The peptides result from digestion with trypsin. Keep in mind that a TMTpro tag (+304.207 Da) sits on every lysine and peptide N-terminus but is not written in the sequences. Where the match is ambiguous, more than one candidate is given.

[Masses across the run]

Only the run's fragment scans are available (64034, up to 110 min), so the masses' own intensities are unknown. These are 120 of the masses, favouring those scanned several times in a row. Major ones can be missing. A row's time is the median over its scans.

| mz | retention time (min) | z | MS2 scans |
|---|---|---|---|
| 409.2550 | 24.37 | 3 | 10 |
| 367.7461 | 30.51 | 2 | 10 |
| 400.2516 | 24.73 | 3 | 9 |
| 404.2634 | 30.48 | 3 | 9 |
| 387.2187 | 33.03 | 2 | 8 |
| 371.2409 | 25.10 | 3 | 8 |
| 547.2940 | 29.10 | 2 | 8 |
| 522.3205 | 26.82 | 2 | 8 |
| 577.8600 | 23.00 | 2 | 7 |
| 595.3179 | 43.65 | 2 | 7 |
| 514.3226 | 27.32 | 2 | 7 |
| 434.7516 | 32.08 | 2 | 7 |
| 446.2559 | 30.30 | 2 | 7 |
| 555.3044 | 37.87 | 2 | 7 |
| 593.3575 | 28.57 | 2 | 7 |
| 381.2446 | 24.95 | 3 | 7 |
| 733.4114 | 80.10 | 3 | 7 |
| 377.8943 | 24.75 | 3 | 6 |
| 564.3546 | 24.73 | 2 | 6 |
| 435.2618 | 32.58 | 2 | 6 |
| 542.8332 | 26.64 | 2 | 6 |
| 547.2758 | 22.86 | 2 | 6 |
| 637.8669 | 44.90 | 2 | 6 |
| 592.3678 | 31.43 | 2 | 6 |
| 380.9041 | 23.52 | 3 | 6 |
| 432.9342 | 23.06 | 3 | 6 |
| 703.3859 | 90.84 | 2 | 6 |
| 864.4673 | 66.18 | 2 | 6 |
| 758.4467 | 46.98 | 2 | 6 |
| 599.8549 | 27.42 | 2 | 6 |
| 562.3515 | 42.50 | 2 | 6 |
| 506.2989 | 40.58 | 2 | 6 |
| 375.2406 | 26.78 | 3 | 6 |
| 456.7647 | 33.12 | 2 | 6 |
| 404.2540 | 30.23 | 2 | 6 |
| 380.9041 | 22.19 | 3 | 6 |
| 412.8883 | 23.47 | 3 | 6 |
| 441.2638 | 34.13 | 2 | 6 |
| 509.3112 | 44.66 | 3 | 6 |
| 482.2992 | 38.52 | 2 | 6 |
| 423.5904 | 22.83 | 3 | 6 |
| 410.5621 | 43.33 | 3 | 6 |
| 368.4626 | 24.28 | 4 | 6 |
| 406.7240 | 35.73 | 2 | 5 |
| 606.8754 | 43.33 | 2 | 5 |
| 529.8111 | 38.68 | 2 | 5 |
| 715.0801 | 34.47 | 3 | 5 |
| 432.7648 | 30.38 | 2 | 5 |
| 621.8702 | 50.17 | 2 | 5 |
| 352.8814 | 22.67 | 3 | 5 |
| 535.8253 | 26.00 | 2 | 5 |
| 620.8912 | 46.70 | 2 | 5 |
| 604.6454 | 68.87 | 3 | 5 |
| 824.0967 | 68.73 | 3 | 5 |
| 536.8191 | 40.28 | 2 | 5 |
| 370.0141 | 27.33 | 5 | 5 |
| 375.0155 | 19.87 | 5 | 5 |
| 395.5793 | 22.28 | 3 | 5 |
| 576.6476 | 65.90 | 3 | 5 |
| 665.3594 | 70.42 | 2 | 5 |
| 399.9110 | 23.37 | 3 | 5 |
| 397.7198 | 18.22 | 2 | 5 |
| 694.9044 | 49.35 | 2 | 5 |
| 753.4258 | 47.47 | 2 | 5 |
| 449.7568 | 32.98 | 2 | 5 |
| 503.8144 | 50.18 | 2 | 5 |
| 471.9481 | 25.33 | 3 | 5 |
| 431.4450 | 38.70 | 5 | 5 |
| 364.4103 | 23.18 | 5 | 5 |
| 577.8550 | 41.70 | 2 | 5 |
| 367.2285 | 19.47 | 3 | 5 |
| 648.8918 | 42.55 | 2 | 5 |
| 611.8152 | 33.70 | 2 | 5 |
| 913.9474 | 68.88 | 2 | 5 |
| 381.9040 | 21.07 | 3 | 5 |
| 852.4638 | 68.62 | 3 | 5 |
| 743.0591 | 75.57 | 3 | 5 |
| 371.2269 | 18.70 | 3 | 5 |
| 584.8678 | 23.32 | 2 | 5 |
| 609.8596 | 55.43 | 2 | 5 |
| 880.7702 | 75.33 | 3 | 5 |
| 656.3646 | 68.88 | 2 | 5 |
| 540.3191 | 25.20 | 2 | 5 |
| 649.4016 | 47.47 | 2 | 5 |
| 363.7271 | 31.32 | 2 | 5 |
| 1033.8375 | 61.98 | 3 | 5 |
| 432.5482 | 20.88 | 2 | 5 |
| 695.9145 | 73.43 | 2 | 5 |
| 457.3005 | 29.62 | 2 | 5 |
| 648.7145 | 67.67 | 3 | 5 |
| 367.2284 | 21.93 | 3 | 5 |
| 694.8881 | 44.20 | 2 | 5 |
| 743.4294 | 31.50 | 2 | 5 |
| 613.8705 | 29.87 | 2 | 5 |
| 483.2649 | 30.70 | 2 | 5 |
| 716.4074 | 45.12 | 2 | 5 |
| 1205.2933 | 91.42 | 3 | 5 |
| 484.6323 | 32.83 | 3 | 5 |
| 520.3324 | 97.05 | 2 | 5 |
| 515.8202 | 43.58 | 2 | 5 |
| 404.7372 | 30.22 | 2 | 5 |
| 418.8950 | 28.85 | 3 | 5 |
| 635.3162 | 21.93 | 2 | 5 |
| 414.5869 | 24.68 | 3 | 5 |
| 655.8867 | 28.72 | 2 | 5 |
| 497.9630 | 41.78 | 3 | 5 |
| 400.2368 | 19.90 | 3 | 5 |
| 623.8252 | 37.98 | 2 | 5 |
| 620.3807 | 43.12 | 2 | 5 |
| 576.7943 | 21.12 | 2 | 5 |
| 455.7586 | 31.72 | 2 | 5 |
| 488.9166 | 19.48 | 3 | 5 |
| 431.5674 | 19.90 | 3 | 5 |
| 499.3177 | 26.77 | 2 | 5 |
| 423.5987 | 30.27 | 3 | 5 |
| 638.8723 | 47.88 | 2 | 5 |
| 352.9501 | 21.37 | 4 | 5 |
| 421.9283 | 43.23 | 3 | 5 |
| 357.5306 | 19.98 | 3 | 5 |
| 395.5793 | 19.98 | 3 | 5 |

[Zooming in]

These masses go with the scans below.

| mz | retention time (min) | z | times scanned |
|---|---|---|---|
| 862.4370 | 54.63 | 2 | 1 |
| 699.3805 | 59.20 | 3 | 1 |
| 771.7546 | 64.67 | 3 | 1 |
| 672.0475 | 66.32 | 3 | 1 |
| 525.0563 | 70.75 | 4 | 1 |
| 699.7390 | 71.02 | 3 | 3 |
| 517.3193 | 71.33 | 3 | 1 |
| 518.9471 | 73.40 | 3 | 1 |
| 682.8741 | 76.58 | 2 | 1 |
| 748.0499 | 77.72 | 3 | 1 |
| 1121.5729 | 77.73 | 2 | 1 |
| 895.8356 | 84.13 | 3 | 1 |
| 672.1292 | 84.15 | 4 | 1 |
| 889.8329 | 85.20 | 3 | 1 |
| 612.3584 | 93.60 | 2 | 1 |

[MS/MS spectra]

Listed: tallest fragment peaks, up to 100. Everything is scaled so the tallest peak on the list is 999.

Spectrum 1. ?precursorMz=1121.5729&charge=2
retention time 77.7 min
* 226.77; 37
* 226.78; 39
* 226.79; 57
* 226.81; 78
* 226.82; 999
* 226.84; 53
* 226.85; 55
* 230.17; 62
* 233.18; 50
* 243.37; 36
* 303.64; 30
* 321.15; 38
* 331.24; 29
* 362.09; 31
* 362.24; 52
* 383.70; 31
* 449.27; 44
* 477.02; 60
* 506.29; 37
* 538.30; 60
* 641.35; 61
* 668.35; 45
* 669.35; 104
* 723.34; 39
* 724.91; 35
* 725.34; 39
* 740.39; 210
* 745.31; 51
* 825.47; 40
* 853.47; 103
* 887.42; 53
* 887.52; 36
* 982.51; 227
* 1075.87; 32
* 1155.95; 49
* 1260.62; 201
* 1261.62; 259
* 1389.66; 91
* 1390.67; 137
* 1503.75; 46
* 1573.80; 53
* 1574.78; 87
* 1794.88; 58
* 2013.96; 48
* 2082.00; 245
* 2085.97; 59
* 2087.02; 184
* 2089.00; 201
Labelled peaks:
y4	538.30
y7 +GYE	887.42
y10 +PLY	1260.62
y11 +E	1389.66
y13 +AI	1573.80
b1 +G	362.24
b2 +S	449.27
b3 +G	506.29
b4 +Y	669.35
b5 +A	740.39
b6 +I	853.47
b7 +E	982.51
y2-NH3	321.15
a4	641.35
a6	825.47
y10+i	1261.62
y11+i	1390.67
Sequences that fit:
#1 GSGYAIEPLYGYETVYR - secure

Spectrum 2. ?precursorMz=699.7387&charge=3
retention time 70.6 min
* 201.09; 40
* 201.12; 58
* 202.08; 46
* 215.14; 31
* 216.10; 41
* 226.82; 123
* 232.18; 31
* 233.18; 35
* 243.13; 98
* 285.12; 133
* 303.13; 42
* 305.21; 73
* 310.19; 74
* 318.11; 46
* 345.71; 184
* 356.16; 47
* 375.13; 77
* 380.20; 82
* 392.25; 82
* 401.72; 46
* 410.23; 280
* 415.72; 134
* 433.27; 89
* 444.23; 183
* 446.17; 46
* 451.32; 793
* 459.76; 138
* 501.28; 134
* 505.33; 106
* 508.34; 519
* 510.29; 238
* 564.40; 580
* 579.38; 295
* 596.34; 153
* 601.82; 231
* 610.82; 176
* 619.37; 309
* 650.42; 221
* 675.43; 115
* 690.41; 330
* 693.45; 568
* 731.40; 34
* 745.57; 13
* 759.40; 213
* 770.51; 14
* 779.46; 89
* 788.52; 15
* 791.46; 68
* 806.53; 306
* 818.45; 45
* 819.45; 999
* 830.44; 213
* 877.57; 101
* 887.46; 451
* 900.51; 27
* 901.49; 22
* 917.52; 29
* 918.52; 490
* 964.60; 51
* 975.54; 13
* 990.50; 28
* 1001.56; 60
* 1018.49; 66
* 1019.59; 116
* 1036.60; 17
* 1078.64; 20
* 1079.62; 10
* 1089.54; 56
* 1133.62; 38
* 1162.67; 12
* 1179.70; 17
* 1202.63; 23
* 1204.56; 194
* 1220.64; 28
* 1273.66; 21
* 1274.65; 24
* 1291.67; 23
Labelled peaks:
y1 +K	451.32
y2 +L	564.40
y3 +E	693.45
y4 +I	806.53
y5 +A	877.57
y6 +S	964.60
y7 +N	1078.64
y8 +T	1179.70
b1 +S	392.25
b2 +I	505.33
b3 +N	619.37
b4 +A	690.41
b5 +E	819.45
b6 +V	918.52
b8 +TN	1133.62
b9 +S	1220.64
b10 +A	1291.67
y3-H2O	675.43
y4-H2O	788.52
y8-NH3	1162.67
y11-NH3^2	731.40
b6-H2O	900.51
b6-NH3	901.49
b7-H2O	1001.56
b9-H2O	1202.63
b10-H2O	1273.66
b10-NH3	1274.65
a5	791.46
int(AE)	201.09
int(VT)	201.12
int(NS)	202.08
int(IE-CO)	215.14
int(TN)	216.10
int(IE)	243.13
int(TNS-H2O)	285.12
int(TNS)	303.13
cleaved tag	305.21
Sequences that fit:
#1 SINAEVTNSAIELK - secure

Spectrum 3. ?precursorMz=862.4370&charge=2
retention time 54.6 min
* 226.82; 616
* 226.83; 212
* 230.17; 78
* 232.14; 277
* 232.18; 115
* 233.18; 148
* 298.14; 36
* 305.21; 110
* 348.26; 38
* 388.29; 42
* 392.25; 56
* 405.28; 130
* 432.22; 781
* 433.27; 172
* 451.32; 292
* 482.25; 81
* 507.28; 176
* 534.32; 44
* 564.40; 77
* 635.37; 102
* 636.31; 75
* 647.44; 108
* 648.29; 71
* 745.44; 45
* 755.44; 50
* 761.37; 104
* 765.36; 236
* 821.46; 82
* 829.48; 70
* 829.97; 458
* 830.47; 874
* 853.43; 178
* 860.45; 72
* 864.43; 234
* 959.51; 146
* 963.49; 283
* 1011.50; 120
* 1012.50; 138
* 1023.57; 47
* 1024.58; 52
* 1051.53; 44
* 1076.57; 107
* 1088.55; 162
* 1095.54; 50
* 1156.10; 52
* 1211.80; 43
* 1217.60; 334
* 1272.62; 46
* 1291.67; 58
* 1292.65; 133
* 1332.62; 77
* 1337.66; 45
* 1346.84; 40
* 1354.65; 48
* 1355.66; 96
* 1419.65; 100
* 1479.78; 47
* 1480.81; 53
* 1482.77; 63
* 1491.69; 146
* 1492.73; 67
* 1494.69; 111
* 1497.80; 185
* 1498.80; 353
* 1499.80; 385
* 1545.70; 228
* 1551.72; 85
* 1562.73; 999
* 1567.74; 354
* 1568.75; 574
Labelled peaks:
y2 +GR	232.14
y4 +AE	432.22
y6 +TD	648.29
y7 +L	761.37
y8 +V	860.45
y9 +V	959.51
y10 +E	1088.55
y11 +E	1217.60
y12 +D	1332.62
b1 +S	392.25
b2 +D	507.28
b3 +E	636.31
b4 +E	765.36
b5 +V	864.43
b6 +V	963.49
b7 +L	1076.57
b9 +TD	1292.65
b11 +AE	1492.73
prec-H2O^2	853.43
cleaved tag	305.21
Sequences that fit:
#1 SDEEVVLTDAEGR - secure

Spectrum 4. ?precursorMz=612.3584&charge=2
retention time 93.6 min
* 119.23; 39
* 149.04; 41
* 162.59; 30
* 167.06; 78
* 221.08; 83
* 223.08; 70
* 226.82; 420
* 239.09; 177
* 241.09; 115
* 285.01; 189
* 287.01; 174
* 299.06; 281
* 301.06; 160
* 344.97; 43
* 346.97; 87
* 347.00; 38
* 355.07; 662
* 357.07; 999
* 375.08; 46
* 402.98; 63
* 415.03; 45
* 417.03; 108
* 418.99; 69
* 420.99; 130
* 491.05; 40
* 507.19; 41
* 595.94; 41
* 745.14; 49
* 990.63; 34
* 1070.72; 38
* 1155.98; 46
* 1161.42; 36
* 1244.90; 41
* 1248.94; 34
Labelled peaks: none
Sequences that fit: no confident match

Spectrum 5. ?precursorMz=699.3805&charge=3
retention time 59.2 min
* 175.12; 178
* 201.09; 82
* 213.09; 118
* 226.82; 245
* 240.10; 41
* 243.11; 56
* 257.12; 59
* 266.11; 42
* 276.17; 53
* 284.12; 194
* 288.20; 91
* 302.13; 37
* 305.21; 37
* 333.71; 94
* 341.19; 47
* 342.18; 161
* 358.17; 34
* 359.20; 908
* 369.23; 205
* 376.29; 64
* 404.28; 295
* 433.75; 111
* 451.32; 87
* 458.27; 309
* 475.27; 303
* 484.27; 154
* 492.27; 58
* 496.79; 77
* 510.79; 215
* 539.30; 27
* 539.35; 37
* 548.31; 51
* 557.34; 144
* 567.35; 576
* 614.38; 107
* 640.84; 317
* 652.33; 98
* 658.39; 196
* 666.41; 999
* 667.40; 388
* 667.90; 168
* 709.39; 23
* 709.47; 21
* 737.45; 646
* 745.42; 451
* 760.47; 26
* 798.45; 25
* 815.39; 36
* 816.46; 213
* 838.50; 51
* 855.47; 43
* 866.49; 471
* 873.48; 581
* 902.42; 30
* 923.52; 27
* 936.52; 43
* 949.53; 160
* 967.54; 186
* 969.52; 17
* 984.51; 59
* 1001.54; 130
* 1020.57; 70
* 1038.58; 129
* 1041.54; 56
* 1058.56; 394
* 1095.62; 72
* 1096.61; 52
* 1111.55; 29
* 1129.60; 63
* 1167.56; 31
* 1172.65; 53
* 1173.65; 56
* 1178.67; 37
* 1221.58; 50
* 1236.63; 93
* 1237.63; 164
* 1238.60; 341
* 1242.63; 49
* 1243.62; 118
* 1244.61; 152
Labelled peaks:
y1 +R	175.12
y3 +PS	359.20
y4 +V	458.27
y5 +V	557.34
y6 +T	658.39
y7 +S	745.42
y8 +A	816.46
y9 +G	873.48
y10 +Q	1001.54
y11 +G	1058.56
y12 +A	1129.60
b1 +V	404.28
b2 +Y	567.35
b3 +V	666.41
b4 +A	737.45
b5 +E	866.49
b6 +T	967.54
b7 +A	1038.58
y3-H2O	341.19
y3-NH3	342.18
y8-H2O	798.45
y9-H2O	855.47
y10-NH3	984.51
y10-H2O^2	492.27
y11-NH3	1041.54
b6-H2O	949.53
b7-H2O	1020.57
a1	376.29
a2	539.35
a5	838.50
int(AE)	201.09
int(GQG)	243.11
int(AGQ)	257.12
int(AET-H2O)	284.12
int(AET)	302.13
int(TAGQ)	358.17
cleaved tag	305.21
Sequences that fit:
#1 VYVAETAGQGASTVVPSR - secure

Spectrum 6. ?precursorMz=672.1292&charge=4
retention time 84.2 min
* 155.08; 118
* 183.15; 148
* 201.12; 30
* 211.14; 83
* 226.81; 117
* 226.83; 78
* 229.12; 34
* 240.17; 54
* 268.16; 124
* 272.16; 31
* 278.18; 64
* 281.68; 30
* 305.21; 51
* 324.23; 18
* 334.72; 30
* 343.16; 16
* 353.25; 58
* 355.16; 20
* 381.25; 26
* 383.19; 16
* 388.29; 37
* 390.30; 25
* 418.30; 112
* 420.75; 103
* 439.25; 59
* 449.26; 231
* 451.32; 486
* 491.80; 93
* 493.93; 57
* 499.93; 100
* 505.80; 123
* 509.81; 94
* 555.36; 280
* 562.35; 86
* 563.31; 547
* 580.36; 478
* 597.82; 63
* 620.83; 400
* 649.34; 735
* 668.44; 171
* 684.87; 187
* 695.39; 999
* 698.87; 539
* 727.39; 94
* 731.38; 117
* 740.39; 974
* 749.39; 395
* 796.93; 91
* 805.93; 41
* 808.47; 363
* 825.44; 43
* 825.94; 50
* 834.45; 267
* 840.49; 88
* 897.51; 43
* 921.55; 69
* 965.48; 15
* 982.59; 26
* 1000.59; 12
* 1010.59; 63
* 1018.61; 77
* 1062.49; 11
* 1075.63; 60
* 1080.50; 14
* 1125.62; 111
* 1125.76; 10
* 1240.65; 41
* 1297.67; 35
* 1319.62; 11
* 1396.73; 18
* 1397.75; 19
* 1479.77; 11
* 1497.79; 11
Labelled peaks:
y1 +K	451.32
y2 +E	580.36
y3 +D	695.39
y4 +I	808.47
y5 +L	921.55
y6 +P	1018.61
y6^2	509.81
y7 +G	1075.63
b1 +L	418.30
b2 +H	555.36
b2^2	278.18
b3 +I	668.44
b3^2	334.72
b5 +GD	840.49
b5^2	420.75
b6 +G	897.51
b6^2	449.26
b7 +L	1010.59
b7^2	505.80
b8 +D	1125.62
b8^2	563.31
b9 +N(+0.98)	1240.65
b9^2	620.83
b10 +G	1297.67
b10^2	649.34
b11 +V	1396.73
b11^2	698.87
b12 +T	1497.79
b12^2	749.39
b13^2 +I	805.93
b14^2 +G	834.45
y2-H2O	562.35
y2-H2O^2	281.68
y6-H2O	1000.59
b12-H2O	1479.77
b12-H2O^2	740.39
b13-H2O^2	796.93
b14-H2O^2	825.44
a1	390.30
a7	982.59
int(GP)	155.08
int(PL-CO)	183.15
int(VT)	201.12
int(PL)	211.14
int(LD)	229.12
int(IGP)	268.16
int(TIG)	272.16
int(PLI)	324.23
int(IGDG)	343.16
int(IGPL)	381.25
int(PLID)	439.25
cleaved tag	305.21
b14-H2O^2+i	825.94
Sequences that fit:
#1 LHIGDGLDN(+0.98)GVTIGPLIDEK - secure

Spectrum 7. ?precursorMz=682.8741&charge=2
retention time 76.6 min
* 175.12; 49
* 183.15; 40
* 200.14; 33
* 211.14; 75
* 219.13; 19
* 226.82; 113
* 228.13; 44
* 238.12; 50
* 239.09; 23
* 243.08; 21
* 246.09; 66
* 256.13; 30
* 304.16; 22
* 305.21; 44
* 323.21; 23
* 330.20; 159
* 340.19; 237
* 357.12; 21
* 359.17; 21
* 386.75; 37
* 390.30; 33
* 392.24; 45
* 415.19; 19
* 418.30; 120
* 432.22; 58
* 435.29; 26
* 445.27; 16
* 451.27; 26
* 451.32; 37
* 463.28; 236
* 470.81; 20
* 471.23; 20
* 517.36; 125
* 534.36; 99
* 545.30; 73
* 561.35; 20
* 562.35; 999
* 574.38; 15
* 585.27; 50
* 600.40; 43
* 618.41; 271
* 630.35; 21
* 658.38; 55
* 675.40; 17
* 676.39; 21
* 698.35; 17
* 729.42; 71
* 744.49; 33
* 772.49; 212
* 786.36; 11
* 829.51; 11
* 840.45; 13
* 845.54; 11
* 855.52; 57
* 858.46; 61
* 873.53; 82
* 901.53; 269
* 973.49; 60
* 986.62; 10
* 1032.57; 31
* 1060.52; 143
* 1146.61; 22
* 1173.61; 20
Labelled peaks:
y2 +LS	219.13
y9	973.49
b1 +S	392.24
b2 +A	463.28
b3 +V	562.35
b5 +PL	772.49
b6 +E	901.53
b7 +M	1032.57
b8 +N	1146.61
y7-NH3	786.36
b2-H2O	445.27
a2	435.29
a3	534.36
a5	744.49
int(PL-CO)	183.15
int(NL-CO)	200.14
int(PL)	211.14
int(NL)	228.13
int(MN)	246.09
int(PLE)	340.19
int(MNL)	359.17
int(PLEM)	471.23
int(PLEMN)	585.27
int(PLEMNL)	698.35
cleaved tag	305.21
Sequences that fit:
#1 SAVPLEMNLS - secure
Another precursor seems to contribute: IVTPGTISDEALLQER [z=3] - y1 175.12, y2 304.16, y3 432.22, b2 517.36, y4 545.30, b3 618.41, y5 658.38, y6 729.42, y7 858.46, b6 873.53, b7 986.62, y9 1060.52, y10 1173.61

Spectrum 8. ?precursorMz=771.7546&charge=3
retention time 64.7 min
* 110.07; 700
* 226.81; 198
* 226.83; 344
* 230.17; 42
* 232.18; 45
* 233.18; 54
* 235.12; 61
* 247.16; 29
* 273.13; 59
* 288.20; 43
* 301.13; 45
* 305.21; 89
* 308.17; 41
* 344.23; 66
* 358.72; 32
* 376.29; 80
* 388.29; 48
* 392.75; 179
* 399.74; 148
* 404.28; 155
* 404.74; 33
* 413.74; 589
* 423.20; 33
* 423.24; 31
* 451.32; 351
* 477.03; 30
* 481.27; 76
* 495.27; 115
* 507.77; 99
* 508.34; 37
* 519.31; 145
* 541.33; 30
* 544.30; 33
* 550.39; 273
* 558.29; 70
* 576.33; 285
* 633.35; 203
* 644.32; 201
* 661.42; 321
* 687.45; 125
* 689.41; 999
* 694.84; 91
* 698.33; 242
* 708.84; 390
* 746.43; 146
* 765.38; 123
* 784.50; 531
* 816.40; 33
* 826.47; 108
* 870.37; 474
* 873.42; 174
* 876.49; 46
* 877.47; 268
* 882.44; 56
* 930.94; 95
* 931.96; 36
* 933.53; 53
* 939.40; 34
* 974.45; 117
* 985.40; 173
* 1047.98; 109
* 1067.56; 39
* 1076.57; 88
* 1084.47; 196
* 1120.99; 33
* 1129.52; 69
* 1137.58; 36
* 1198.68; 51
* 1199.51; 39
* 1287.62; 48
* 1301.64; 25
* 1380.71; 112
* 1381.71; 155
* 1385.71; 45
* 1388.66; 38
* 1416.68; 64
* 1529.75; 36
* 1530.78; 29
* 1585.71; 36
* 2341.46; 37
Labelled peaks:
y1 +K	451.32
y2 +V	550.39
y3 +H	687.45
y3^2	344.23
y4 +P	784.50
y4^2	392.75
y8	1198.68
b1 +V	404.28
b3 +ND	633.35
b4 +I	746.43
b5 +M	877.47
b6^2 +H	507.77
b7^2 +T	558.29
b9 +GD	1287.62
b9^2	644.32
b10 +E	1416.68
b10^2	708.84
b11 +I	1529.75
b11^2	765.38
b13^2 +PH	882.44
a1	376.29
int(PH)	235.12
immonium H	110.07
cleaved tag	305.21
Sequences that fit:
#1 VNDIMHTGDEIPHVK - secure
Another precursor seems to contribute: VDGLHYFSDNKDVDGDQTYMR [z=4] - b2 519.31, b3 576.33, b4 689.41, y5 698.33, b5 826.47, y7 870.37, y8 985.40, y9 1084.47

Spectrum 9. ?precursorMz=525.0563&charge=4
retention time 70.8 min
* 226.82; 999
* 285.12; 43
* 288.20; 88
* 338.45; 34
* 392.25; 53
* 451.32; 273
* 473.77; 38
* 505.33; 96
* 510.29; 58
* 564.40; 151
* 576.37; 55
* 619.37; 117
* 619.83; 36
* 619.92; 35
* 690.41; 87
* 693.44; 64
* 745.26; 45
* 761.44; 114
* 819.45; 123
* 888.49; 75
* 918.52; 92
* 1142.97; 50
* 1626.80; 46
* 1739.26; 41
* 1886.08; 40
Same neutral mass as scan 2, in a different charge state and at about the same time. The peaks in common include that scan's b2, b3, b4, b5, b6, y1, y2 and y3.
Labelled peaks:
y1 +K	451.32
y2 +L	564.40
y3 +E	693.44
b1 +S	392.25
b2 +I	505.33
b3 +N	619.37
b4 +A	690.41
b5 +E	819.45
b6 +V	918.52
Sequences that fit:
#1 SINAEVTNSAIELK - secure

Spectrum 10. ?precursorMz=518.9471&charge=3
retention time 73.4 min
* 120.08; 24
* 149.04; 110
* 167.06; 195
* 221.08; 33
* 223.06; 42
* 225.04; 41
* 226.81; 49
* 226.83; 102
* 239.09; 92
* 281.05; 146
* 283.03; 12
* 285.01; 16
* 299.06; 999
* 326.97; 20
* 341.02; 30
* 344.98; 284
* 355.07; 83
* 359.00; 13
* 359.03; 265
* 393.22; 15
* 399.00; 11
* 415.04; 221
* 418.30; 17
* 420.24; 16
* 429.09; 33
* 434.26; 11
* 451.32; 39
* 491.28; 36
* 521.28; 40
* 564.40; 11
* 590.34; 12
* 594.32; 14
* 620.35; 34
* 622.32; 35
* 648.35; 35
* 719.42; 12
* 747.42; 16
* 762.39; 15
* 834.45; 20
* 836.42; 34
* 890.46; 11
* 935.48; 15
Labelled peaks:
y3 +FAR	393.22
y4 +Q	521.28
y5 +V	620.35
y6 +V	719.42
y7 +D	834.45
b1 +E	434.26
b2 +G	491.28
b3 +M	622.32
b5 +VD	836.42
b6 +V	935.48
a3	594.32
immonium F	120.08
Sequences that fit:
#1 EGMVDVVQFAR - probable

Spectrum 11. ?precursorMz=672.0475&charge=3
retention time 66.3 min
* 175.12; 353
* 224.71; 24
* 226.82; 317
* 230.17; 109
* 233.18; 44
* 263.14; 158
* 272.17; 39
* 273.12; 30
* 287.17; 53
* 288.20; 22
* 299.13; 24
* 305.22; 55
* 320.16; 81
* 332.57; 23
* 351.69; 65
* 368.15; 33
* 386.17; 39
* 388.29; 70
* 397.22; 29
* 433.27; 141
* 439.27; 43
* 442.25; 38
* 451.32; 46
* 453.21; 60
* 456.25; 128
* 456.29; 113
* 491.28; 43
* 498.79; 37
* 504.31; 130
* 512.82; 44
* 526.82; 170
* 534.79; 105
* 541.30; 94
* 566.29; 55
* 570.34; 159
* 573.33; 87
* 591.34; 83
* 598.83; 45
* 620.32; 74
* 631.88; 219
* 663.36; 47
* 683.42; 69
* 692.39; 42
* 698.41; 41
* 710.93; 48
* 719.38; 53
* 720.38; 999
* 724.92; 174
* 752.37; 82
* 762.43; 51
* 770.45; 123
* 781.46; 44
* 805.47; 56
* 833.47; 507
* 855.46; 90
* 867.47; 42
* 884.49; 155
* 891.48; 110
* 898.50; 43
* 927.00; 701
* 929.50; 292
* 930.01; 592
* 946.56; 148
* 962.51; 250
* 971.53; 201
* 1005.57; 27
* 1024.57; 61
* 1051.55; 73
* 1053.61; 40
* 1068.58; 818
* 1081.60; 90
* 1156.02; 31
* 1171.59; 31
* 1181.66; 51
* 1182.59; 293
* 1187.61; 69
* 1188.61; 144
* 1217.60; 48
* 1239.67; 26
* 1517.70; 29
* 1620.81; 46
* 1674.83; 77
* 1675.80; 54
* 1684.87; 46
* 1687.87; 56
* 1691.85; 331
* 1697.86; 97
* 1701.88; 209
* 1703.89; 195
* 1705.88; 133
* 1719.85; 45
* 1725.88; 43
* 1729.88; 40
Labelled peaks:
y1 +R	175.12
y2 +L	288.20
y4 +PA	456.29
y5 +N	570.34
y6 +I	683.42
y7 +S	770.45
y8 +N	884.49
y9 +S	971.53
y10 +P	1068.58
y10^2	534.79
y11 +L	1181.66
b1 +Q	433.27
b2 +A	504.31
b3 +S	591.34
b4 +E	720.38
b5 +I	833.47
b6 +L	946.56
y4-NH3	439.27
y8-NH3	867.47
y10-NH3	1051.55
b3-H2O	573.33
a4	692.39
a5	805.47
int(PSN)	299.13
int(PSNS)	386.17
cleaved tag	305.22
Sequences that fit:
#1 QASEILPSNSINPALR - secure

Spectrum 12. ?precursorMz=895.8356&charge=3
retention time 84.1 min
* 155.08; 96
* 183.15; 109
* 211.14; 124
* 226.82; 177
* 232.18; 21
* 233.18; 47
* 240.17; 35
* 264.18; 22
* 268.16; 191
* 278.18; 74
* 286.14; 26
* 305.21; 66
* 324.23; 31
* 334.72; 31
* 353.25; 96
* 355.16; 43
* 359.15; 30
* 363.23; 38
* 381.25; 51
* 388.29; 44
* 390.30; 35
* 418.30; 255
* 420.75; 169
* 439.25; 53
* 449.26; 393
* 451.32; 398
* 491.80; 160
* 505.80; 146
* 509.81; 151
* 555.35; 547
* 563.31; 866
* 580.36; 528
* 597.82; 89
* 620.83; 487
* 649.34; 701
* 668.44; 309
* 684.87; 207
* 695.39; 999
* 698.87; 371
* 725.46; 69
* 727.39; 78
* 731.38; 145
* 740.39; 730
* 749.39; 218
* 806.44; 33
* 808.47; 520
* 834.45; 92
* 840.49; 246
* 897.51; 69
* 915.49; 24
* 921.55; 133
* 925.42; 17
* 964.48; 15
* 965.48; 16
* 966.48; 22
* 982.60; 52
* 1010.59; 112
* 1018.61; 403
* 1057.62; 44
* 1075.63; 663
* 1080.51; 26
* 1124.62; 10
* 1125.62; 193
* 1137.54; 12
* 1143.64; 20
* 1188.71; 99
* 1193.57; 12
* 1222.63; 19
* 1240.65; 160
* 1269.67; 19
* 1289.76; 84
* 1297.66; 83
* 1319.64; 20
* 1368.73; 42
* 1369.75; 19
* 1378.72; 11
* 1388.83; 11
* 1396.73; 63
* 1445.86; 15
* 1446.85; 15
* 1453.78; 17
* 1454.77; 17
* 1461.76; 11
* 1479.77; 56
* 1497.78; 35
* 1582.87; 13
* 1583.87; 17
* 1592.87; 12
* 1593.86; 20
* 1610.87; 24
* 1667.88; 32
The same neutral mass as scan 6, at another charge and at about the same time. Recurring here: scan 6's y1, y2, y3, y4, y5, y6, y6^2 and y7.
Labelled peaks:
y1 +K	451.32
y2 +E	580.36
y3 +D	695.39
y4 +I	808.47
y5 +L	921.55
y6 +P	1018.61
y6^2	509.81
y7 +G	1075.63
y8 +I	1188.71
y9 +T	1289.76
y10 +V	1388.83
y11 +G	1445.86
b1 +L	418.30
b2 +H	555.35
b2^2	278.18
b3 +I	668.44
b3^2	334.72
b4 +G	725.46
b4^2	363.23
b5 +D	840.49
b5^2	420.75
b6 +G	897.51
b6^2	449.26
b7 +L	1010.59
b7^2	505.80
b8 +D	1125.62
b8^2	563.31
b9 +N(+0.98)	1240.65
b9^2	620.83
b10 +G	1297.66
b10^2	649.34
b11 +V	1396.73
b11^2	698.87
b12 +T	1497.78
b12^2	749.39
b13 +I	1610.87
b14 +G	1667.88
b14^2	834.45
y7-H2O	1057.62
b9-H2O	1222.63
b11-H2O	1378.72
b12-H2O	1479.77
b12-H2O^2	740.39
b13-H2O	1592.87
a1	390.30
a7	982.60
a10	1269.67
a13	1582.87
int(GP)	155.08
int(PL-CO)	183.15
int(PL)	211.14
int(IGP)	268.16
int(IGD)	286.14
int(PLI)	324.23
int(IGPL)	381.25
int(PLID)	439.25
cleaved tag	305.21
y11+i	1446.85
a13+i	1583.87
b13-H2O+i	1593.86
Sequences that fit:
#1 LHIGDGLDN(+0.98)GVTIGPLIDEK - secure

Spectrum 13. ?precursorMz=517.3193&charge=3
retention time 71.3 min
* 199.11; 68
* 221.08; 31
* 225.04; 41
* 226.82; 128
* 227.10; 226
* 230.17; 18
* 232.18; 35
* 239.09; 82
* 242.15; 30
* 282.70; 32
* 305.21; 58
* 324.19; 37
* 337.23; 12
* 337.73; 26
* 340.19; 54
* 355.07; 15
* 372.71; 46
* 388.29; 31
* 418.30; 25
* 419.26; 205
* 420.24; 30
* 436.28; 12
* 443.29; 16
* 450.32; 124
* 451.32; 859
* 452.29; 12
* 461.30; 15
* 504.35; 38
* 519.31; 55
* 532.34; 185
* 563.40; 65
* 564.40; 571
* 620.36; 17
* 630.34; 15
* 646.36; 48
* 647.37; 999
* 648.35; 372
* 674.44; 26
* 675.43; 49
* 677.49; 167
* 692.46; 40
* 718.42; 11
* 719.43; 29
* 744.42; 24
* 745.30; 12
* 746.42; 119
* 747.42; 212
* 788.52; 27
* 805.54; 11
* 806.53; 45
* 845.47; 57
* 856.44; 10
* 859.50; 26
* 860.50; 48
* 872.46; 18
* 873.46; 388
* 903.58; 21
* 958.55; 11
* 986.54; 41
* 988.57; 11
Labelled peaks:
y1 +K	451.32
y2 +L	564.40
y2^2	282.70
y3 +L	677.49
y4 +E	806.53
y5 +P	903.58
y5^2	452.29
b1 +N	419.26
b2 +L	532.34
b3 +D	647.37
b4 +P	744.42
b5 +E	873.46
b6 +L	986.54
y4-H2O	788.52
y5-H2O^2	443.29
b3-NH3	630.34
b5-NH3	856.44
a2	504.35
a5	845.47
a6	958.55
int(PE-CO)	199.11
int(PE)	227.10
int(PEL)	340.19
cleaved tag	305.21
Sequences that fit:
#1 NLDPELLK - secure

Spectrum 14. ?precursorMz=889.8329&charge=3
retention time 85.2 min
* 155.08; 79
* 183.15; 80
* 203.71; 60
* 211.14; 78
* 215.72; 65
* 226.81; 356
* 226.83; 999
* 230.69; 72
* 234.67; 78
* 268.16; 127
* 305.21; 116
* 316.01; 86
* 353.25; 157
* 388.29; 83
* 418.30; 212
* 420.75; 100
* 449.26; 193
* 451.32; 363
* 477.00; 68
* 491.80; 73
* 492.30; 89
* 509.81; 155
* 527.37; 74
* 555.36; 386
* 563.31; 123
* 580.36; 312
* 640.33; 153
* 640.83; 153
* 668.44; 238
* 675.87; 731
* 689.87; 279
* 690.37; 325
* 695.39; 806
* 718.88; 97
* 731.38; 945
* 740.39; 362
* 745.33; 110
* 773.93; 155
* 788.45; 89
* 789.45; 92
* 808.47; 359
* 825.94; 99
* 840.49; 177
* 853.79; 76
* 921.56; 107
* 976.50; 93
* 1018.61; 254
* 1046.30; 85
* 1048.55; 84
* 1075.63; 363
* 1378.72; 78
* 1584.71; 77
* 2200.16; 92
Relative to scan 12, the neutral mass is about 18.01 Da lighter. The peaks in common include that scan's y1, y2, y3, y4, y5, y6, y6^2 and y7. Moved by the same mass, divided by the ion's charge: scan 12's b10^2 to 640.33, b11 to 1378.72, b11^2 to 689.87, b12^2 to 740.39.
Labelled peaks:
y1 +K	451.32
y2 +E	580.36
y3 +D	695.39
y4 +I	808.47
y5 +L	921.56
y6 +P	1018.61
y6^2	509.81
y7 +G	1075.63
b1 +L	418.30
b2 +H	555.36
b3 +I	668.44
b5 +GD	840.49
b5^2	420.75
b6^2 +G	449.26
b8^2 +LD	563.31
b10^2 +N(-17.03)G	640.33
b11 +V	1378.72
b11^2	689.87
b12^2 +T	740.39
y18-NH3^2	1048.55
b12-H2O^2	731.38
b19-NH3	2200.16
int(GP)	155.08
int(PL-CO)	183.15
int(PL)	211.14
int(IGP)	268.16
cleaved tag	305.21
b10^2+i	640.83
b11^2+i	690.37
Sequences that fit:
#1 LHIGDGLDN(-17.03)GVTIGPLIDEK - favoured

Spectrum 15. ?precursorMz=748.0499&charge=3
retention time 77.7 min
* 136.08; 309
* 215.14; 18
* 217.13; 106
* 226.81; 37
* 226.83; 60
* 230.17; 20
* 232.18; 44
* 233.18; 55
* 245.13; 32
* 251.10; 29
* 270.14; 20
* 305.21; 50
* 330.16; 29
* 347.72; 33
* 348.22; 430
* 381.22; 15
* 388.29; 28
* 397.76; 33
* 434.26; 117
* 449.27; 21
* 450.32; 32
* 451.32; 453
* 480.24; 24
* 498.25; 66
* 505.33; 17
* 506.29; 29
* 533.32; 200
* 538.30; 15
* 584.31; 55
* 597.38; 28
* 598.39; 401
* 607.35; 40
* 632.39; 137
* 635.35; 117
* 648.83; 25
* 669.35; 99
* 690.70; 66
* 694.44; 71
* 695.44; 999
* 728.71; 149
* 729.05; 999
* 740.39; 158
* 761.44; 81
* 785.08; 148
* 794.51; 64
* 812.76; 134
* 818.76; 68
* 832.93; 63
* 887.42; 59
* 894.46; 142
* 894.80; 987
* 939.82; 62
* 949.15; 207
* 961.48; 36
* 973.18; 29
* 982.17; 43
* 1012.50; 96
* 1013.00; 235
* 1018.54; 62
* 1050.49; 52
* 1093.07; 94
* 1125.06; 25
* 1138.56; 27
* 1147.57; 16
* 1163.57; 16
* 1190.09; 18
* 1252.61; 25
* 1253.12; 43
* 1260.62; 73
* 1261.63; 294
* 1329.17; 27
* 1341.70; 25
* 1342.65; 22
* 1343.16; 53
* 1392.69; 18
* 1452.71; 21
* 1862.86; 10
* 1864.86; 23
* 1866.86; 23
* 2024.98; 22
The same neutral mass as scan 1, at another charge and at about the same time. Recurring here: scan 1's b2, b3, b4, b5, y4, y7 and y10.
Labelled peaks:
y4	538.30
y7 +GYE	887.42
y8 +Y	1050.49
y9 +L	1163.57
y10 +P	1260.62
b2 +GS	449.27
b3 +G	506.29
b4 +Y	669.35
b5 +A	740.39
immonium Y	136.08
cleaved tag	305.21
Sequences that fit:
#1 GSGYAIEPLYGYETVYR - probable

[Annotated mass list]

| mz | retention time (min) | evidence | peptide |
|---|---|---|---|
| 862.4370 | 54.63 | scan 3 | SDEEVVLTDAEGR |
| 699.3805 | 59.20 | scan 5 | VYVAETAGQGASTVVPSR |
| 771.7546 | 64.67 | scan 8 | VNDIMHTGDEIPHVK |
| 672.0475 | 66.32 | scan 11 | QASEILPSNSINPALR |
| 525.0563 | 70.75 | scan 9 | SINAEVTNSAIELK |
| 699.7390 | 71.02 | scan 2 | SINAEVTNSAIELK |
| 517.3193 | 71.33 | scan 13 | NLDPELLK |
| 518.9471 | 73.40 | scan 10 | EGMVDVVQFAR |
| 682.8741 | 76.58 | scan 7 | SAVPLEMNLS |
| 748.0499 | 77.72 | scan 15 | GSGYAIEPLYGYETVYR |
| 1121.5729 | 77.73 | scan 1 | GSGYAIEPLYGYETVYR |
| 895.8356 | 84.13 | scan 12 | LHIGDGLDN(+0.98)GVTIGPLIDEK |
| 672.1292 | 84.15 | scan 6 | LHIGDGLDN(+0.98)GVTIGPLIDEK |
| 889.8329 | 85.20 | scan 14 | LHIGDGLDN(-17.03)GVTIGPLIDEK (uncertain) |
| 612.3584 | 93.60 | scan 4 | unlabelled |